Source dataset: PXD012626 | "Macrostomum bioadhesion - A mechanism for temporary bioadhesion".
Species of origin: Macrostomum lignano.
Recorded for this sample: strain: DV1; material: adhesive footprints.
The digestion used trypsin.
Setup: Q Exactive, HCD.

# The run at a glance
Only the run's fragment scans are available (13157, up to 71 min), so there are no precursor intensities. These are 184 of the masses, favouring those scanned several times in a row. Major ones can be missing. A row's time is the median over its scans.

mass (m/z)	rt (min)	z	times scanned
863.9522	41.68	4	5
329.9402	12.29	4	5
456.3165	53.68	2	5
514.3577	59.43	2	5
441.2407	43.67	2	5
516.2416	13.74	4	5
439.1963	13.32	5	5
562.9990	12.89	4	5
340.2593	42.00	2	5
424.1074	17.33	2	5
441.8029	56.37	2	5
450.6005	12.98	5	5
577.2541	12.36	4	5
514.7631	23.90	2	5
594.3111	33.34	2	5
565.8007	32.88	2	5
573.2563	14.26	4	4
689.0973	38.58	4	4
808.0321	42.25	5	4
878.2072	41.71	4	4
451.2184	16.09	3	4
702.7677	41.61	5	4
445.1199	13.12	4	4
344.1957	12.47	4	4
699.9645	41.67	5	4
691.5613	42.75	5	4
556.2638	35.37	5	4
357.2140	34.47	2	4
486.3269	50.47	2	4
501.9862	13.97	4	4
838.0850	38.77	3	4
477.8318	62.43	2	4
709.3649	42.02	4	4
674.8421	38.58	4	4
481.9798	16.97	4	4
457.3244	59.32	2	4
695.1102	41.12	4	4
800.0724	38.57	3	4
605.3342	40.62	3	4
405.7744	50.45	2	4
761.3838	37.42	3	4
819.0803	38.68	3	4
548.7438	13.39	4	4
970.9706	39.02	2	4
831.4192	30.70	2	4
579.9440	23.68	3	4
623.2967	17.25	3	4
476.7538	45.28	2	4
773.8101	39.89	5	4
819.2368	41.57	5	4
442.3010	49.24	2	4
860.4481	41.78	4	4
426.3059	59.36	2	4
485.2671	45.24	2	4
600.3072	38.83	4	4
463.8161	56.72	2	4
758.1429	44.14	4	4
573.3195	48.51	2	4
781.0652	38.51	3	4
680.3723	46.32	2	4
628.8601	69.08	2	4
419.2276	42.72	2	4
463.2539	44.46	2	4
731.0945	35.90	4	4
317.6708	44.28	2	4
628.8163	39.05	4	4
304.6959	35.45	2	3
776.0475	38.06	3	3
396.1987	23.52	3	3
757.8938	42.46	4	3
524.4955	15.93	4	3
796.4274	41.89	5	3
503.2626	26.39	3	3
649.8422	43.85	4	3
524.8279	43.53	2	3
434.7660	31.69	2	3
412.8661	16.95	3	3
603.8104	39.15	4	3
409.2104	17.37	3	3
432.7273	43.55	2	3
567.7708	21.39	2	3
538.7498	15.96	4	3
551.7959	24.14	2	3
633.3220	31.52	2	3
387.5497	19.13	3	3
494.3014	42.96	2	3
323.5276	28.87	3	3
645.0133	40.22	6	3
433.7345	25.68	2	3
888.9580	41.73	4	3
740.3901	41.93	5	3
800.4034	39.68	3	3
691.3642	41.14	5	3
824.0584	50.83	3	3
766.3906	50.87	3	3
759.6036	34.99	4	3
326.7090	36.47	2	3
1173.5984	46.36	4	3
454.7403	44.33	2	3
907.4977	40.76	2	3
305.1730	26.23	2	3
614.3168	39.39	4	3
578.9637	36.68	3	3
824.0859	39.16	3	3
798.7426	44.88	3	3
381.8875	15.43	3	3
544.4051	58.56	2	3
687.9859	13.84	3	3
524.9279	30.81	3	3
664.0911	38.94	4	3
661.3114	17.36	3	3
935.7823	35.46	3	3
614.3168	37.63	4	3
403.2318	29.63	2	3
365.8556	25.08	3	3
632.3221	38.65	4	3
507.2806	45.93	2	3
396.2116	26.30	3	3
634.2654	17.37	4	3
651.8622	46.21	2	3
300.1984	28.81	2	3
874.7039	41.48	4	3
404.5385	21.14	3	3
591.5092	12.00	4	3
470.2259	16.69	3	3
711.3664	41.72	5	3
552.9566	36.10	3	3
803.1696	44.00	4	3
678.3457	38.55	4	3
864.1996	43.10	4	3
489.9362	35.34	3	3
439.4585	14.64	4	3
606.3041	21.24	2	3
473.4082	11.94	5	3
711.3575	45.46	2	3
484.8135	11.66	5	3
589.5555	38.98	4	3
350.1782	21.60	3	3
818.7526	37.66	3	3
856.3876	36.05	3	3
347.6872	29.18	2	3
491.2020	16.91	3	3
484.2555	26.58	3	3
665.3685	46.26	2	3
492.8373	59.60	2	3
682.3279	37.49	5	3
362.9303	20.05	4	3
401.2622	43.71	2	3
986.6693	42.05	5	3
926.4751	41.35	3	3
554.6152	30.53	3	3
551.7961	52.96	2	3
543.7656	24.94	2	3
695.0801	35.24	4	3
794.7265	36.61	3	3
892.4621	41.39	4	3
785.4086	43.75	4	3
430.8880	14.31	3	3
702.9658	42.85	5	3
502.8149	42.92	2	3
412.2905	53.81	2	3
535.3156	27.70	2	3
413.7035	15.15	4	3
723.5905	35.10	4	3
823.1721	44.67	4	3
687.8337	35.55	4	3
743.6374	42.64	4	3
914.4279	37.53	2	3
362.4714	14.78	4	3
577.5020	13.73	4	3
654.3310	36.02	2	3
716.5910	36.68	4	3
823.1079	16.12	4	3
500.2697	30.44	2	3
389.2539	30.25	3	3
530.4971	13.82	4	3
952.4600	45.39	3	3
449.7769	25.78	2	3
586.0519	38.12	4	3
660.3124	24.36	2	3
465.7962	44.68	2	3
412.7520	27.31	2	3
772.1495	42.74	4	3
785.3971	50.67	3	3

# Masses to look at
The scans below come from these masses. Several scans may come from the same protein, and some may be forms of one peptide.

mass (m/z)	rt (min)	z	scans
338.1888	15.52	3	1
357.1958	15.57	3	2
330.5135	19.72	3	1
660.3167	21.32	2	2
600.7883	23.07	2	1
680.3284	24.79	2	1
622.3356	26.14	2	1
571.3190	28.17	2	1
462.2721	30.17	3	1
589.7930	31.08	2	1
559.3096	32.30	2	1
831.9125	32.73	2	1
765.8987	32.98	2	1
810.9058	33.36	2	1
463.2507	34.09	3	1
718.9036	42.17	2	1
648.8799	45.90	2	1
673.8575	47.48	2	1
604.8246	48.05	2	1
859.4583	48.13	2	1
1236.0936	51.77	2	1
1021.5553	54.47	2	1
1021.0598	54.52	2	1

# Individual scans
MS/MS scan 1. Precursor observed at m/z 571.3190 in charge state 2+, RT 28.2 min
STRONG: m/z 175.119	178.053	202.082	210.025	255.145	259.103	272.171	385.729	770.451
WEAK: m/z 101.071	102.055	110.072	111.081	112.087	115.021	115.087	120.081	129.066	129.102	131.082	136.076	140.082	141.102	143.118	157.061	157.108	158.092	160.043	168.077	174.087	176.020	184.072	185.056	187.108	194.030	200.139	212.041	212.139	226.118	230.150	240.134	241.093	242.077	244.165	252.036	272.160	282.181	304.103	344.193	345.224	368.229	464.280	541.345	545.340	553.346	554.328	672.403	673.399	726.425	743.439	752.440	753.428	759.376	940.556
Assignment: NSGLPQGTLVR (near certain)
From: EF-hand domain-containing family member C2 (BOX15_Mlig019958g2, A0A267FRT0)
Peak labels:
770.451 y7
202.082 b2
259.103 b3
175.119 y1
385.729 y7^2+
184.072 b2-H2O
545.340 y5
241.093 b3-H2O
940.556 y9
174.087 a2
158.092 y1-NH3
242.077 b3-NH3
226.118 PQ internal
673.399 y6
112.087 R-NH3 immonium
185.056 b2-NH3
101.071 Q immonium
272.160 GTL internal
157.108 y1-H2O
752.440 y7-H2O
753.428 y7-NH3

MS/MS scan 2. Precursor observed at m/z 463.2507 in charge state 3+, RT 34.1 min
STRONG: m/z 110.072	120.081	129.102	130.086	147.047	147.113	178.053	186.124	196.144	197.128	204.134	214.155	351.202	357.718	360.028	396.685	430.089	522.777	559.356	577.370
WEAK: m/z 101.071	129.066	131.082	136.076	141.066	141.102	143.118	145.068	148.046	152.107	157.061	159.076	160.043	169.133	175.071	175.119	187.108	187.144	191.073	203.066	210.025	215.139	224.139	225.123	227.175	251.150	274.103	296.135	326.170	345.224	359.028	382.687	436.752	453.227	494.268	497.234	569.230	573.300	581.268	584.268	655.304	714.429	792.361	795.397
Assignment: QLTGDSAHLLFGK via the M+1 peak (near certain)
From: glutathione transferase (A0A1I8HV54)
Peak labels:
110.072 H immonium
129.102 y1-H2O
197.128 LT-H2O internal
204.134 y2
120.081 F immonium
147.113 y1
351.202 y3
130.086 y1-NH3
396.685 b8-H2O^2+
214.155 a2
186.124 y2-H2O
357.718 y6^2+
522.777 y10^2+
577.370 y5
714.429 y6
141.066 TG-H2O internal
131.082 TG-CO internal
159.076 TG internal
655.304 b7-H2O
101.071 a1
436.752 y8^2+
187.108 y2-NH3
453.227 b9-H2O^2+
224.139 b2-H2O
187.144 LT-CO internal
251.150 HL internal
573.300 y11^2+
225.123 b2-NH3
497.234 b5-H2O
215.139 LT internal
274.103 TGD internal
203.066 DS internal
175.071 DS-CO internal
584.268 b6-H2O
494.268 y9^2+
326.170 b3-NH3
227.175 LL internal
792.361 b8-H2O
296.135 SAH internal

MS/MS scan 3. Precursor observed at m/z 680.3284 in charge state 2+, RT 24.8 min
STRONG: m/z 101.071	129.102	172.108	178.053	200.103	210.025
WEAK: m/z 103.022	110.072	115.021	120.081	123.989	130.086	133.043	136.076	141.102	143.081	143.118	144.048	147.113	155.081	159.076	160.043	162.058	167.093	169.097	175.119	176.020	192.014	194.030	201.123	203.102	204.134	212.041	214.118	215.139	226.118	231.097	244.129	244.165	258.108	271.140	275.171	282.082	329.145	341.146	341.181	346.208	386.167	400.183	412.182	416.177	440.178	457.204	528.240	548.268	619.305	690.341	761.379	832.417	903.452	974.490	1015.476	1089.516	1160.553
Assignment: (cam)-AAADAAAAAASDAAGK (likely)
From: 40S ribosomal protein S8 (BOX15_Mlig003328g1, A0A267G1U1), if the peptide is right
Peak labels:
172.108 a2
200.103 b2
101.071 a1
129.102 y1-H2O
386.167 b4
832.417 y10
147.113 y1
457.204 b5
903.452 y11
690.341 y8
761.379 y9
271.140 b3
346.208 y4
204.134 y2
1160.553 y14
130.086 y1-NH3
258.108 AAD internal
528.240 b6
329.145 AADA internal
619.305 y7
974.490 y12
275.171 y3
548.268 y6
1089.516 y13
214.118 AAA internal

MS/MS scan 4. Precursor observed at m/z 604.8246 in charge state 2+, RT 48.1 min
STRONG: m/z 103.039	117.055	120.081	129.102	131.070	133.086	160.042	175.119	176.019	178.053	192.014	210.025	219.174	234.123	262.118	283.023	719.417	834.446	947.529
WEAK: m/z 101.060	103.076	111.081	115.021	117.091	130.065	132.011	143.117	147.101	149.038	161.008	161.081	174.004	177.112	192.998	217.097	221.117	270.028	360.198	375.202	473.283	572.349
Assignment: NFLDFVLANR (near certain)
From: Ribonucleoside-diphosphate reductase (A0A1I8GFJ1)
Peak labels:
234.123 a2
120.081 F immonium
834.446 y7
947.529 y8
719.417 y6
262.118 b2
175.119 y1
572.349 y5
473.283 y4
360.198 y3
375.202 b3

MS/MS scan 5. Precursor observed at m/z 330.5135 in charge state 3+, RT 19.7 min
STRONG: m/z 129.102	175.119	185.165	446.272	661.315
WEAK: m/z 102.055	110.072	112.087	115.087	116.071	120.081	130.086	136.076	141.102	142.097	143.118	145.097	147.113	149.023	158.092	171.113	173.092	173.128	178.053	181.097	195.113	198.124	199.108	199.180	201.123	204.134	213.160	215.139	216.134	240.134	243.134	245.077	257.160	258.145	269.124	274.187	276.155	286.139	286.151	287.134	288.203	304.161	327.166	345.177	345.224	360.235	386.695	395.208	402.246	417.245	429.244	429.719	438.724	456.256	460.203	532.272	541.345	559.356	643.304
Assignment: (cam)-LSSDLLER (likely)
From: Ion_trans domain-containing protein (A0A1I8IG77), if the peptide is right
Peak labels:
175.119 y1
417.245 y3
143.118 a1
304.161 y2
158.092 y1-NH3
171.113 b1
287.134 y2-NH3
345.177 b3
112.087 R-NH3 immonium
460.203 b4
327.166 b3-H2O
102.055 E immonium
286.151 y2-H2O
240.134 b2-H2O
258.145 b2

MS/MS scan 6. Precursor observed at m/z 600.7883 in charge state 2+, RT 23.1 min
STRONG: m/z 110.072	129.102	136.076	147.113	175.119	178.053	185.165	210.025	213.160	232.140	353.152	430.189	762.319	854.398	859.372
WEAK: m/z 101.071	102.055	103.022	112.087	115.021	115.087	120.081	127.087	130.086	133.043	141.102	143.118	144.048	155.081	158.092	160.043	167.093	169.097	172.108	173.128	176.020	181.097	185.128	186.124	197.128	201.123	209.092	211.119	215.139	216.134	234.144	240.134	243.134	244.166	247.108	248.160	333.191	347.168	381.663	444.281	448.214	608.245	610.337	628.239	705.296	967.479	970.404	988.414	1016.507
Assignment: VLEPGPC(cam)TDGR (near certain)
From: SUEL-type lectin domain-containing protein (BOX15_Mlig001823g1, A0A267F0C0)
Peak labels:
859.372 y8
185.165 a2
430.189 y8^2+
213.160 b2
232.140 y2
353.152 y6^2+
175.119 y1
762.319 y7
854.398 b8
155.081 PG internal
381.663 y7^2+
127.087 PG-CO internal
102.055 E immonium
448.214 y4
705.296 y6
628.239 PGPC(cam)TD internal
608.245 y5
988.414 y9
133.043 C(cam) immonium
243.134 LE internal
112.087 R-NH3 immonium
347.168 y3
215.139 LE-CO internal
158.092 y1-NH3
970.404 y9-H2O

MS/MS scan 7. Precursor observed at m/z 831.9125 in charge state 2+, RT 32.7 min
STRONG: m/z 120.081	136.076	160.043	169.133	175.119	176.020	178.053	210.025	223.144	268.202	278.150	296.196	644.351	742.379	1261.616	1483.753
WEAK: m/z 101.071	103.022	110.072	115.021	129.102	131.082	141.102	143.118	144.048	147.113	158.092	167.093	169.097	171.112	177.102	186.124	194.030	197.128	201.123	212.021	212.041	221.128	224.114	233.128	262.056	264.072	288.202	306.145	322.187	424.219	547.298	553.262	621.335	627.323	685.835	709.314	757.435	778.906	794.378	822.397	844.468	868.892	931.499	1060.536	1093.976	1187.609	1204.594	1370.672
Assignment: (ac)-M(ox)IVGGSESSLPPQFR (near certain)
From: Uncharacterized protein (BOX15_Mlig001234g2, A0A267FTS7)
Peak labels:
644.351 y5
1261.616 y12
175.119 y1
120.081 F immonium
931.499 y8
627.323 y5-NH3
844.468 y7
547.298 y4
757.435 y6
101.071 Q immonium
158.092 y1-NH3
1204.594 y11
1060.536 y9
322.187 y2

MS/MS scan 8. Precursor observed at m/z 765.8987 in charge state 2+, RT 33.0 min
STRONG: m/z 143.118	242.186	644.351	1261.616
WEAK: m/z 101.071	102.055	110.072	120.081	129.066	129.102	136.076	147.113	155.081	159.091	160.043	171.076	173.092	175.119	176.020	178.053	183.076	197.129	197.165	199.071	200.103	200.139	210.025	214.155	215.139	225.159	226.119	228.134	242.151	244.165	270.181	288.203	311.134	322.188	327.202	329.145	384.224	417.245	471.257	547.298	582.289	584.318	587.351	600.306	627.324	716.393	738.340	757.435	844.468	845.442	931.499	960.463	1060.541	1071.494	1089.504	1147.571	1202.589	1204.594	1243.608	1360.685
Relative to scan 7, this peptide measures about 132.03 Da lighter. Recurring here: scan 7's y4, y5, y6, y7, y8, y9, y11 and y12.
Assignment: (cam)-IVGGSESSLPPQFR (very likely)
From: Uncharacterized protein (BOX15_Mlig001234g2, A0A267FTS7)
Peak labels:
143.118 a1
242.186 a2
644.351 y5
1261.616 y12
270.181 b2
101.071 Q immonium
175.119 y1
931.499 y8
327.202 b3
627.324 y5-NH3
1204.594 y11
1360.685 y13
120.081 F immonium
547.298 y4
757.435 y6
844.468 y7
1060.541 y9
102.055 E immonium
1147.571 y10
384.224 b4
471.257 b5
1243.608 y12-H2O
582.289 b6-H2O
322.188 y2
226.119 PQ internal

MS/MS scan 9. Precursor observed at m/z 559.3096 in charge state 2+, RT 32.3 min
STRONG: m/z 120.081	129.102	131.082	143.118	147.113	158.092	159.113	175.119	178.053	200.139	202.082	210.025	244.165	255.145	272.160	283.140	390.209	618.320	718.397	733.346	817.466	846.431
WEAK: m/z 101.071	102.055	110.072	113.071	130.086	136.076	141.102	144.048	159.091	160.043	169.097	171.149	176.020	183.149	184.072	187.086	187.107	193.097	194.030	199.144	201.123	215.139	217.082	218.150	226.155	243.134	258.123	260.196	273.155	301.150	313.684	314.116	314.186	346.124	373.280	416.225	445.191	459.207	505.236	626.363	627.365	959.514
Assignment: GGSVVSEELLK (near certain)
From: Uncharacterized protein (BOX15_Mlig001234g2, A0A267FTS7)
Peak labels:
817.466 y7
718.397 y6
129.102 y1-H2O
147.113 y1
283.140 b4-H2O
202.082 b3
184.072 b3-H2O
260.196 y2
130.086 y1-NH3
273.155 a4
301.150 b4
373.280 y3
102.055 E immonium

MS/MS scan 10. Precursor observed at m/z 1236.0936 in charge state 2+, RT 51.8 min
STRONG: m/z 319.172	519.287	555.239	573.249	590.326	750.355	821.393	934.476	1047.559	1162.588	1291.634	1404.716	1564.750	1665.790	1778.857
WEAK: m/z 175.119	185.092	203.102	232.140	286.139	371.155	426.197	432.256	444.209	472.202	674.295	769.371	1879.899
Assignment: TTTSAETLTC(cam)LEDLIAC(cam)ASISGR via the M+1 peak (near certain)
From: CTCK domain-containing protein (BOX15_Mlig003285g2, A0A267DH00)
Peak labels:
821.393 y8
1665.790 y15
319.172 y3
750.355 y7
1162.588 y11
1564.750 y14
934.476 y9
1047.559 y10
519.287 y5
1291.634 y12
1404.716 y13
590.326 y6
573.249 b6-H2O
444.209 b5-H2O
674.295 b7-H2O
185.092 b2-H2O
232.140 y2
286.139 b3-H2O
432.256 y4
203.102 b2
175.119 y1

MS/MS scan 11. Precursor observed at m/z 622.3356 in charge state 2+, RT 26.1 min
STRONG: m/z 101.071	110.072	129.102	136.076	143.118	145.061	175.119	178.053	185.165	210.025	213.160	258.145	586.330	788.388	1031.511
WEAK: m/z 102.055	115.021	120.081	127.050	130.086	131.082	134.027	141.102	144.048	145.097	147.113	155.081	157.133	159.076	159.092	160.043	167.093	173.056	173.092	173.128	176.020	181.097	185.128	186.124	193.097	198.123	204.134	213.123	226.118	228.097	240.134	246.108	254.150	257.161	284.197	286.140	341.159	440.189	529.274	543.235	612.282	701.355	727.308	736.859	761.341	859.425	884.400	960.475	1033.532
Assignment: VLATASDPSLGGR (near certain)
From: EF-hand domain-containing protein (BOX15_Mlig019152g1, A0A267GYJ0)
Peak labels:
258.145 SLG internal
586.330 y6
185.165 a2
213.160 b2
1031.511 y11
175.119 y1
788.388 y8
859.425 y9
960.475 y10
284.197 b3
240.134 SLG-H2O internal
701.355 y7

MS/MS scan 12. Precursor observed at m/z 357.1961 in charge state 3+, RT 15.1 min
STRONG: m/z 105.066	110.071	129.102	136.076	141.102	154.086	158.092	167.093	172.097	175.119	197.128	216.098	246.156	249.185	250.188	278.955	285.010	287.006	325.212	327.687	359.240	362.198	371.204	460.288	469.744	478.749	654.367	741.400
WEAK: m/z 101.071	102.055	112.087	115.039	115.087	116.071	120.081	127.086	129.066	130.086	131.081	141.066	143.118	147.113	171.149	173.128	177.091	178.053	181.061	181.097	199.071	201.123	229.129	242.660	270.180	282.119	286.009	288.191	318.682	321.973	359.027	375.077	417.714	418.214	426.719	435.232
Assignment: ISQSH(cam)TIAR (very likely)
From: glutathione transferase (A0A1I8HV54)
Peak labels:
175.119 y1
460.288 y4
741.400 y6
478.749 y8^2+
327.687 y5^2+
371.204 y6^2+
654.367 y5
110.071 H immonium
362.198 y6-H2O^2+
158.092 y1-NH3
246.156 y2
359.240 y3
469.744 y8-H2O^2+
173.128 a2
112.087 R-NH3 immonium
426.719 y7-NH3^2+
101.071 Q immonium
201.123 b2
435.232 y7^2+
318.682 y5-H2O^2+
229.129 y2-NH3

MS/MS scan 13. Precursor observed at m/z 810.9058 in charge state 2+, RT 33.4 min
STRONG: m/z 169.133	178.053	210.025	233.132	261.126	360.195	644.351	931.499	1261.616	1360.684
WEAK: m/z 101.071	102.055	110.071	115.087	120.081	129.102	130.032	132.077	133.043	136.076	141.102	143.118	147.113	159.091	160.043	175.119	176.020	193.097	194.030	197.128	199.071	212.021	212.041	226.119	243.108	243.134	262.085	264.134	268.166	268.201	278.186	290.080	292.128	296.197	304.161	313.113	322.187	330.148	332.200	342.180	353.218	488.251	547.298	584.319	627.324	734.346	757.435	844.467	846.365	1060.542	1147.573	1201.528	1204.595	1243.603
Relative to scan 7, this peptide measures about 42.01 Da lighter. Recurring here: scan 7's y4, y5, y6, y7, y8, y9, y11 and y12.
Assignment: M(ox)IVGGSESSLPPQFR (near certain)
From: Uncharacterized protein (BOX15_Mlig001234g2, A0A267FTS7)
Peak labels:
233.132 a2
644.351 y5
1261.616 y12
261.126 b2
1360.684 y13
360.195 b3
931.499 y8
175.119 y1
627.324 y5-NH3
1204.595 y11
296.197 b3-CH4SO
547.298 y4
844.467 y7
1147.573 y10
757.435 y6
1060.542 y9
101.071 Q immonium
197.128 b2-CH4SO
322.187 y2
120.081 F immonium
342.180 b3-H2O
1243.603 y12-H2O
226.119 PQ internal
332.200 a3
353.218 b4-CH4SO
846.365 b9-H2O
102.055 E immonium

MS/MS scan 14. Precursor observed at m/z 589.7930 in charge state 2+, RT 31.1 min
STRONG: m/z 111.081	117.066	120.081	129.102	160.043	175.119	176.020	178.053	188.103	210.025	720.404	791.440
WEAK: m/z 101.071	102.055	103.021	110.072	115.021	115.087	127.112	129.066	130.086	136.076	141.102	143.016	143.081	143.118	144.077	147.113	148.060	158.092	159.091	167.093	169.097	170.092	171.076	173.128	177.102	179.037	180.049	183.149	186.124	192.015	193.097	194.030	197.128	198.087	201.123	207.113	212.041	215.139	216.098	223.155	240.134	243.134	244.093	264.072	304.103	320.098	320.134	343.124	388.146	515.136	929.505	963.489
Assignment: (cam)-SAGDAPLSFTR (long shot)
From: 40S ribosomal protein S8 (BOX15_Mlig003328g1, A0A267G1U1), if the peptide is right
Peak labels:
120.081 F immonium
188.103 a2
175.119 y1
117.066 a1
720.404 y6
791.440 y7
963.489 y9
216.098 b2
198.087 b2-H2O
388.146 b4
158.092 y1-NH3
244.093 AGD internal

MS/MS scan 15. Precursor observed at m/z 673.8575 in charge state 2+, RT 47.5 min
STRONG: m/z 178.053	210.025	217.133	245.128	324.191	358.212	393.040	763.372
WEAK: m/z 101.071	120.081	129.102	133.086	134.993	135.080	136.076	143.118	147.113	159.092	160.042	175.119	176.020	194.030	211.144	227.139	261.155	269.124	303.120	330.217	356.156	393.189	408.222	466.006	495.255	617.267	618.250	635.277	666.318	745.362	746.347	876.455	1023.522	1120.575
Assignment: (ac)-ALPFLPGNSFNK (near certain)
From: EF-hand domain-containing family member C2 (BOX15_Mlig019958g2, A0A267FRT0)
Peak labels:
763.372 y7
358.212 LPF internal
324.191 b3
876.455 y8
129.102 y1-H2O
120.081 F immonium
227.139 b2
746.347 y7-NH3
269.124 PGN internal
261.155 y2
745.362 y7-H2O
1120.575 y10
1023.522 y9
666.318 y6
356.156 PGNS internal
617.267 PGNSFN internal
495.255 y4
408.222 y3
147.113 y1

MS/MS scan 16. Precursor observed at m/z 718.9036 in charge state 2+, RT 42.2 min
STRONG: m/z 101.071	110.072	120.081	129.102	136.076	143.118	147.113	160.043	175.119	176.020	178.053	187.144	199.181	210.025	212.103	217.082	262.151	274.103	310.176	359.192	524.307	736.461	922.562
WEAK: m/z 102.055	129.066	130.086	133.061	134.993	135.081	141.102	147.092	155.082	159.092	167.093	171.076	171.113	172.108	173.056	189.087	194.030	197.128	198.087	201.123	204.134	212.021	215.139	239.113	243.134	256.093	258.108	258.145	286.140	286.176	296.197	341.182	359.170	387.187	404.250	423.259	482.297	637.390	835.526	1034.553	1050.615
Assignment: TDGLQSVVITLYK (near certain)
From: SUEL-type lectin domain-containing protein (BOX15_Mlig001823g1, A0A267F0C0)
Peak labels:
274.103 b3
136.076 Y immonium
129.102 y1-H2O
217.082 b2
101.071 Q immonium
922.562 y8
147.113 y1
310.176 y2
524.307 y4
736.461 y6
359.192 a4
423.259 y3
189.087 a2
286.176 SVV internal
130.086 y1-NH3
637.390 y5
1050.615 y9
835.526 y7
256.093 b3-H2O
387.187 b4
286.140 DGL internal

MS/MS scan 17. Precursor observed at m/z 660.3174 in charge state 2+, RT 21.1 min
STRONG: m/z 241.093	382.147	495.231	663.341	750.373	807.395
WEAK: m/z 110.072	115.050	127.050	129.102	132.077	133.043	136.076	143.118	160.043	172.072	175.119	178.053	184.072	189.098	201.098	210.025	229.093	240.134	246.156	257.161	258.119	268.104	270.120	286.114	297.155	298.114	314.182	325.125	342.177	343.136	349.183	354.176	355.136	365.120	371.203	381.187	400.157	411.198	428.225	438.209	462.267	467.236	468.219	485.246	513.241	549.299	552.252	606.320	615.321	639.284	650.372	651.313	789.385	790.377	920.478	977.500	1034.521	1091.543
Assignment: GGGGGGGGFRNDRR (near certain)
From: SAP domain-containing protein (BOX15_Mlig026507g1, A0A267GQ39)
Peak labels:
382.147 b7-H2O
977.500 y8
920.478 y7
325.125 b6-H2O
229.093 b4
1034.521 y9
172.072 b3
286.114 b5
115.050 b2
201.098 a4
1091.543 y10
175.119 y1
343.136 b6
400.157 b7
258.119 a5
268.104 b5-H2O
651.313 precursor-H2O^2+

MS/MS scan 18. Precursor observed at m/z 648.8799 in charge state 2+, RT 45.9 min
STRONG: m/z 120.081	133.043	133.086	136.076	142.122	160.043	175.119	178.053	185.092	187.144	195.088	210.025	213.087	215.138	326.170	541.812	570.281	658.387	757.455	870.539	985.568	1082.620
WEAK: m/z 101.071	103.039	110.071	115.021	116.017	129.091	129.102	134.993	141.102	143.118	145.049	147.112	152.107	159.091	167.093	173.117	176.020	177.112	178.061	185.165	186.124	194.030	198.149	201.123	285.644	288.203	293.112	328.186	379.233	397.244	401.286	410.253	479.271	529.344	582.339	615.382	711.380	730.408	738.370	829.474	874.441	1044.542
Assignment: LTPDLVEQLLR (near certain)
From: Lactate/malate dehydrogenase C-terminal domain-containing protein (BOX15_Mlig027269g2, A0A267FZK9)
Peak labels:
175.119 y1
658.387 y5
870.539 y7
757.455 y6
1082.620 y9
326.170 PDL internal
187.144 a2
985.568 y8
541.812 y9^2+
215.138 b2
529.344 y4
288.203 y2
379.233 y6^2+
101.071 Q immonium
401.286 y3
328.186 DLV internal

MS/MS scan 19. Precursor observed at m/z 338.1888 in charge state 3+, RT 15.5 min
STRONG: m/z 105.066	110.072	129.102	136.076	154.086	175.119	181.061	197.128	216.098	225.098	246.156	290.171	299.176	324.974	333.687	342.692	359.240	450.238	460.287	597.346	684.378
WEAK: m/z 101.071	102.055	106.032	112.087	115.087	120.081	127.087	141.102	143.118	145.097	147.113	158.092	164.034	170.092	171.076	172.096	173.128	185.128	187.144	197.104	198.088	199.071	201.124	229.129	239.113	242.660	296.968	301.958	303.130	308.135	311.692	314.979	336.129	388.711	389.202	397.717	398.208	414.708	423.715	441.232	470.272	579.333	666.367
Relative to scan 12, this peptide measures about 57.02 Da lighter. Shared peaks include that scan's b2, y1, y2, y3 and y4. Moved by the same mass, divided by the ion's charge: that scan's y5 to 597.346, y5^2+ to 299.176, y6 to 684.378, y6^2+ to 342.692, y8^2+ to 450.238.
Assignment: ISQSHTIAR (near certain)
From: glutathione transferase (A0A1I8HV54)
Peak labels:
684.378 y6
175.119 y1
460.287 y4
110.072 H immonium
216.098 SQ internal
597.346 y5
450.238 y8^2+
359.240 y3
299.176 y5^2+
342.692 y6^2+
225.098 SH internal
246.156 y2
333.687 y6-H2O^2+
290.171 y5-H2O^2+
173.128 a2
397.717 y7-H2O^2+
158.092 y1-NH3
112.087 R-NH3 immonium
441.232 y8-H2O^2+
198.088 SQ-H2O internal
197.104 SH-CO internal
666.367 y6-H2O
229.129 y2-NH3
101.071 Q immonium
303.130 SQS internal
239.113 HT internal
185.128 IA internal
201.124 b2
579.333 y5-H2O

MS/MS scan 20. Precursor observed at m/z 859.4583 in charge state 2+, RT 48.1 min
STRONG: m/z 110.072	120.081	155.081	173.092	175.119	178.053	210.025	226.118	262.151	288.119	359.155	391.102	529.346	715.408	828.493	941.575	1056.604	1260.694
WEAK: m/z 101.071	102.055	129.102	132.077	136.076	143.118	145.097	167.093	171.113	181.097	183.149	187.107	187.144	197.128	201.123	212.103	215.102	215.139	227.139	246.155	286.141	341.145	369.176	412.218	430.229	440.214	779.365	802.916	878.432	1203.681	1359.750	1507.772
Assignment: ATADVGFDLLGEGLLAR (near certain)
From: Coiled-coil domain-containing protein 170 (BOX15_Mlig026782g2, A0A267E0S7)
Peak labels:
1260.694 y12
715.408 y7
359.155 b4
173.092 b2
828.493 y8
1056.604 y10
941.575 y9
175.119 y1
120.081 F immonium
226.118 b3-H2O
288.119 TAD internal
529.346 y5
155.081 b2-H2O
1203.681 y11
145.097 a2
1359.750 y13
246.155 y2
102.055 E immonium
215.102 DV internal
440.214 b5-H2O
341.145 b4-H2O
187.107 DV-CO internal
171.113 LG internal
143.118 LG-CO internal
286.141 ADV internal

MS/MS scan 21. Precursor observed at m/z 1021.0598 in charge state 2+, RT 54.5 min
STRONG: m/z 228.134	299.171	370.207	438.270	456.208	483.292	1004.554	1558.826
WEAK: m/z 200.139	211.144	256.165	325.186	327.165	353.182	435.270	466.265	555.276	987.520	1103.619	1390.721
Assignment: AALNLPASAEVPPIFDFLR (very likely)
From: Ion_trans domain-containing protein (A0A1I8IG77)
Peak labels:
1558.826 y14
1004.554 y8
228.134 LN internal
370.207 b4
483.292 b5
438.270 LNLP internal
456.208 PASAE internal
299.171 ALN internal
256.165 b3
435.270 y3
211.144 LP internal
466.265 b5-NH3
353.182 b4-NH3
1390.721 y12
555.276 PASAEV internal
200.139 LN-CO internal
325.186 NLP internal
1103.619 y9
987.520 y8-NH3
327.165 PASA internal

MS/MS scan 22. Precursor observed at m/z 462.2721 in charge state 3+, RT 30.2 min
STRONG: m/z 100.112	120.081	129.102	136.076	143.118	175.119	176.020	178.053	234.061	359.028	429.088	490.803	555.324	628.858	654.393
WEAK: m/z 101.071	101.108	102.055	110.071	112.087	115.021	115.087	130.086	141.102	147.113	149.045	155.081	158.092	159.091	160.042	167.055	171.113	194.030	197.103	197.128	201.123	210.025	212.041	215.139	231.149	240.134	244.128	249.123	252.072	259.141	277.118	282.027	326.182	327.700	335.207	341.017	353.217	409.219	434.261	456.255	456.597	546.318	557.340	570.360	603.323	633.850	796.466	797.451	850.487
Assignment: KFELGRPPALTR (near certain)
From: 40S ribosomal protein S8 (BOX15_Mlig003328g1, A0A267G1U1)
Peak labels:
628.858 y11^2+
555.324 b10^2+
120.081 F immonium
175.119 y1
654.393 y6
490.803 y9^2+
434.261 y8^2+
327.700 y6^2+
158.092 y1-NH3
112.087 R-NH3 immonium
850.487 y8-NH3
102.055 E immonium
259.141 b2-NH3
546.318 b10-H2O^2+
456.255 ELGR internal
557.340 y5
101.108 a1
456.597 precursor-NH3^3+

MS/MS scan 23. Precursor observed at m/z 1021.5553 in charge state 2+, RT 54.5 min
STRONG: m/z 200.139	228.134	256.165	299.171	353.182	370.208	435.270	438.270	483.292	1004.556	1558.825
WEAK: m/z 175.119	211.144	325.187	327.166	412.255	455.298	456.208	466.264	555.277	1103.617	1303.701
Assignment: AALNLPASAEVPPIFDFLR via the M+1 peak (very likely)
From: Ion_trans domain-containing protein (A0A1I8IG77)
Peak labels:
1004.556 y8
1558.825 y14
370.208 b4
228.134 LN internal
299.171 ALN internal
438.270 LNLP internal
353.182 b4-NH3
435.270 y3
256.165 b3
483.292 b5
200.139 LN-CO internal
456.208 PASAE internal
211.144 LP internal
325.187 NLP internal
1103.617 y9
1303.701 y11
466.264 b5-NH3
555.277 PASAEV internal
455.298 a5
175.119 y1
412.255 ALNL internal
327.166 PASA internal

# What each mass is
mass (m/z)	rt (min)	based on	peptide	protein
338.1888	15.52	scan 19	ISQSHTIAR	glutathione transferase (A0A1I8HV54)
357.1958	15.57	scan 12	ISQSH(cam)TIAR	glutathione transferase (A0A1I8HV54)
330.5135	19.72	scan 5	(cam)-LSSDLLER (uncertain)	Ion_trans domain-containing protein (A0A1I8IG77), if the peptide is right
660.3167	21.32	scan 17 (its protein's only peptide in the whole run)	GGGGGGGGFRNDRR	SAP domain-containing protein (A0A267GQ39) (rests on one peptide)
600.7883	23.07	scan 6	VLEPGPC(cam)TDGR	SUEL-type lectin domain-containing protein (A0A267F0C0)
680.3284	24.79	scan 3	(cam)-AAADAAAAAASDAAGK (uncertain)	40S ribosomal protein S8 (A0A267G1U1), if the peptide is right
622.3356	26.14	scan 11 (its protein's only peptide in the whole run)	VLATASDPSLGGR	EF-hand domain-containing protein (A0A267GYJ0) (rests on one peptide)
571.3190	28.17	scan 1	NSGLPQGTLVR	EF-hand domain-containing family member C2 (A0A267FRT0)
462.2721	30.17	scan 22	KFELGRPPALTR	40S ribosomal protein S8 (A0A267G1U1)
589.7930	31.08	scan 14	(cam)-SAGDAPLSFTR (only a guess)	40S ribosomal protein S8 (A0A267G1U1), if the peptide is right
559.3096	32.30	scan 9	GGSVVSEELLK	Uncharacterized protein (A0A267FTS7)
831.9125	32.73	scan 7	(ac)-M(ox)IVGGSESSLPPQFR	Uncharacterized protein (A0A267FTS7)
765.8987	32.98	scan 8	(cam)-IVGGSESSLPPQFR	Uncharacterized protein (A0A267FTS7)
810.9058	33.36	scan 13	M(ox)IVGGSESSLPPQFR	Uncharacterized protein (A0A267FTS7)
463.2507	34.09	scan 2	QLTGDSAHLLFGK via the M+1 peak	glutathione transferase (A0A1I8HV54)
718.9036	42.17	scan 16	TDGLQSVVITLYK	SUEL-type lectin domain-containing protein (A0A267F0C0)
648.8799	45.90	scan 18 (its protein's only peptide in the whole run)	LTPDLVEQLLR	Lactate/malate dehydrogenase C-terminal domain-containing protein (A0A267FZK9) (rests on one peptide)
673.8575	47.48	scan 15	(ac)-ALPFLPGNSFNK	EF-hand domain-containing family member C2 (A0A267FRT0)
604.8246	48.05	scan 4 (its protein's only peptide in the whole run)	NFLDFVLANR	Ribonucleoside-diphosphate reductase (A0A1I8GFJ1) (rests on one peptide)
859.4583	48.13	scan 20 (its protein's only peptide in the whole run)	ATADVGFDLLGEGLLAR	Coiled-coil domain-containing protein 170 (A0A267E0S7) (rests on one peptide)
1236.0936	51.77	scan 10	TTTSAETLTC(cam)LEDLIAC(cam)ASISGR via the M+1 peak	CTCK domain-containing protein (A0A267DH00)
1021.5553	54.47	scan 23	AALNLPASAEVPPIFDFLR via the M+1 peak	Ion_trans domain-containing protein (A0A1I8IG77)
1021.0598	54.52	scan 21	AALNLPASAEVPPIFDFLR	Ion_trans domain-containing protein (A0A1I8IG77)

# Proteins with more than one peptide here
- Scans 1 and 15: 2 peptides of EF-hand domain-containing family member C2 (BOX15_Mlig019958g2, A0A267FRT0). These scans cover residues 2-13 and 122-132 of its 753 residues.
- Scans 2, 12 and 19: 2 peptides of glutathione transferase (A0A1I8HV54). These scans cover residues 133-145 and 265-273 of its 620 residues.
- Scans 6 and 16: 2 peptides of SUEL-type lectin domain-containing protein (BOX15_Mlig001823g1, A0A267F0C0). These scans cover residues 47-59 and 311-321 of its 833 residues.
- Scans 7, 8, 9 and 13: 3 peptides of Uncharacterized protein (BOX15_Mlig001234g2, A0A267FTS7). These scans cover residues 91-101 and 197-211 of its 764 residues.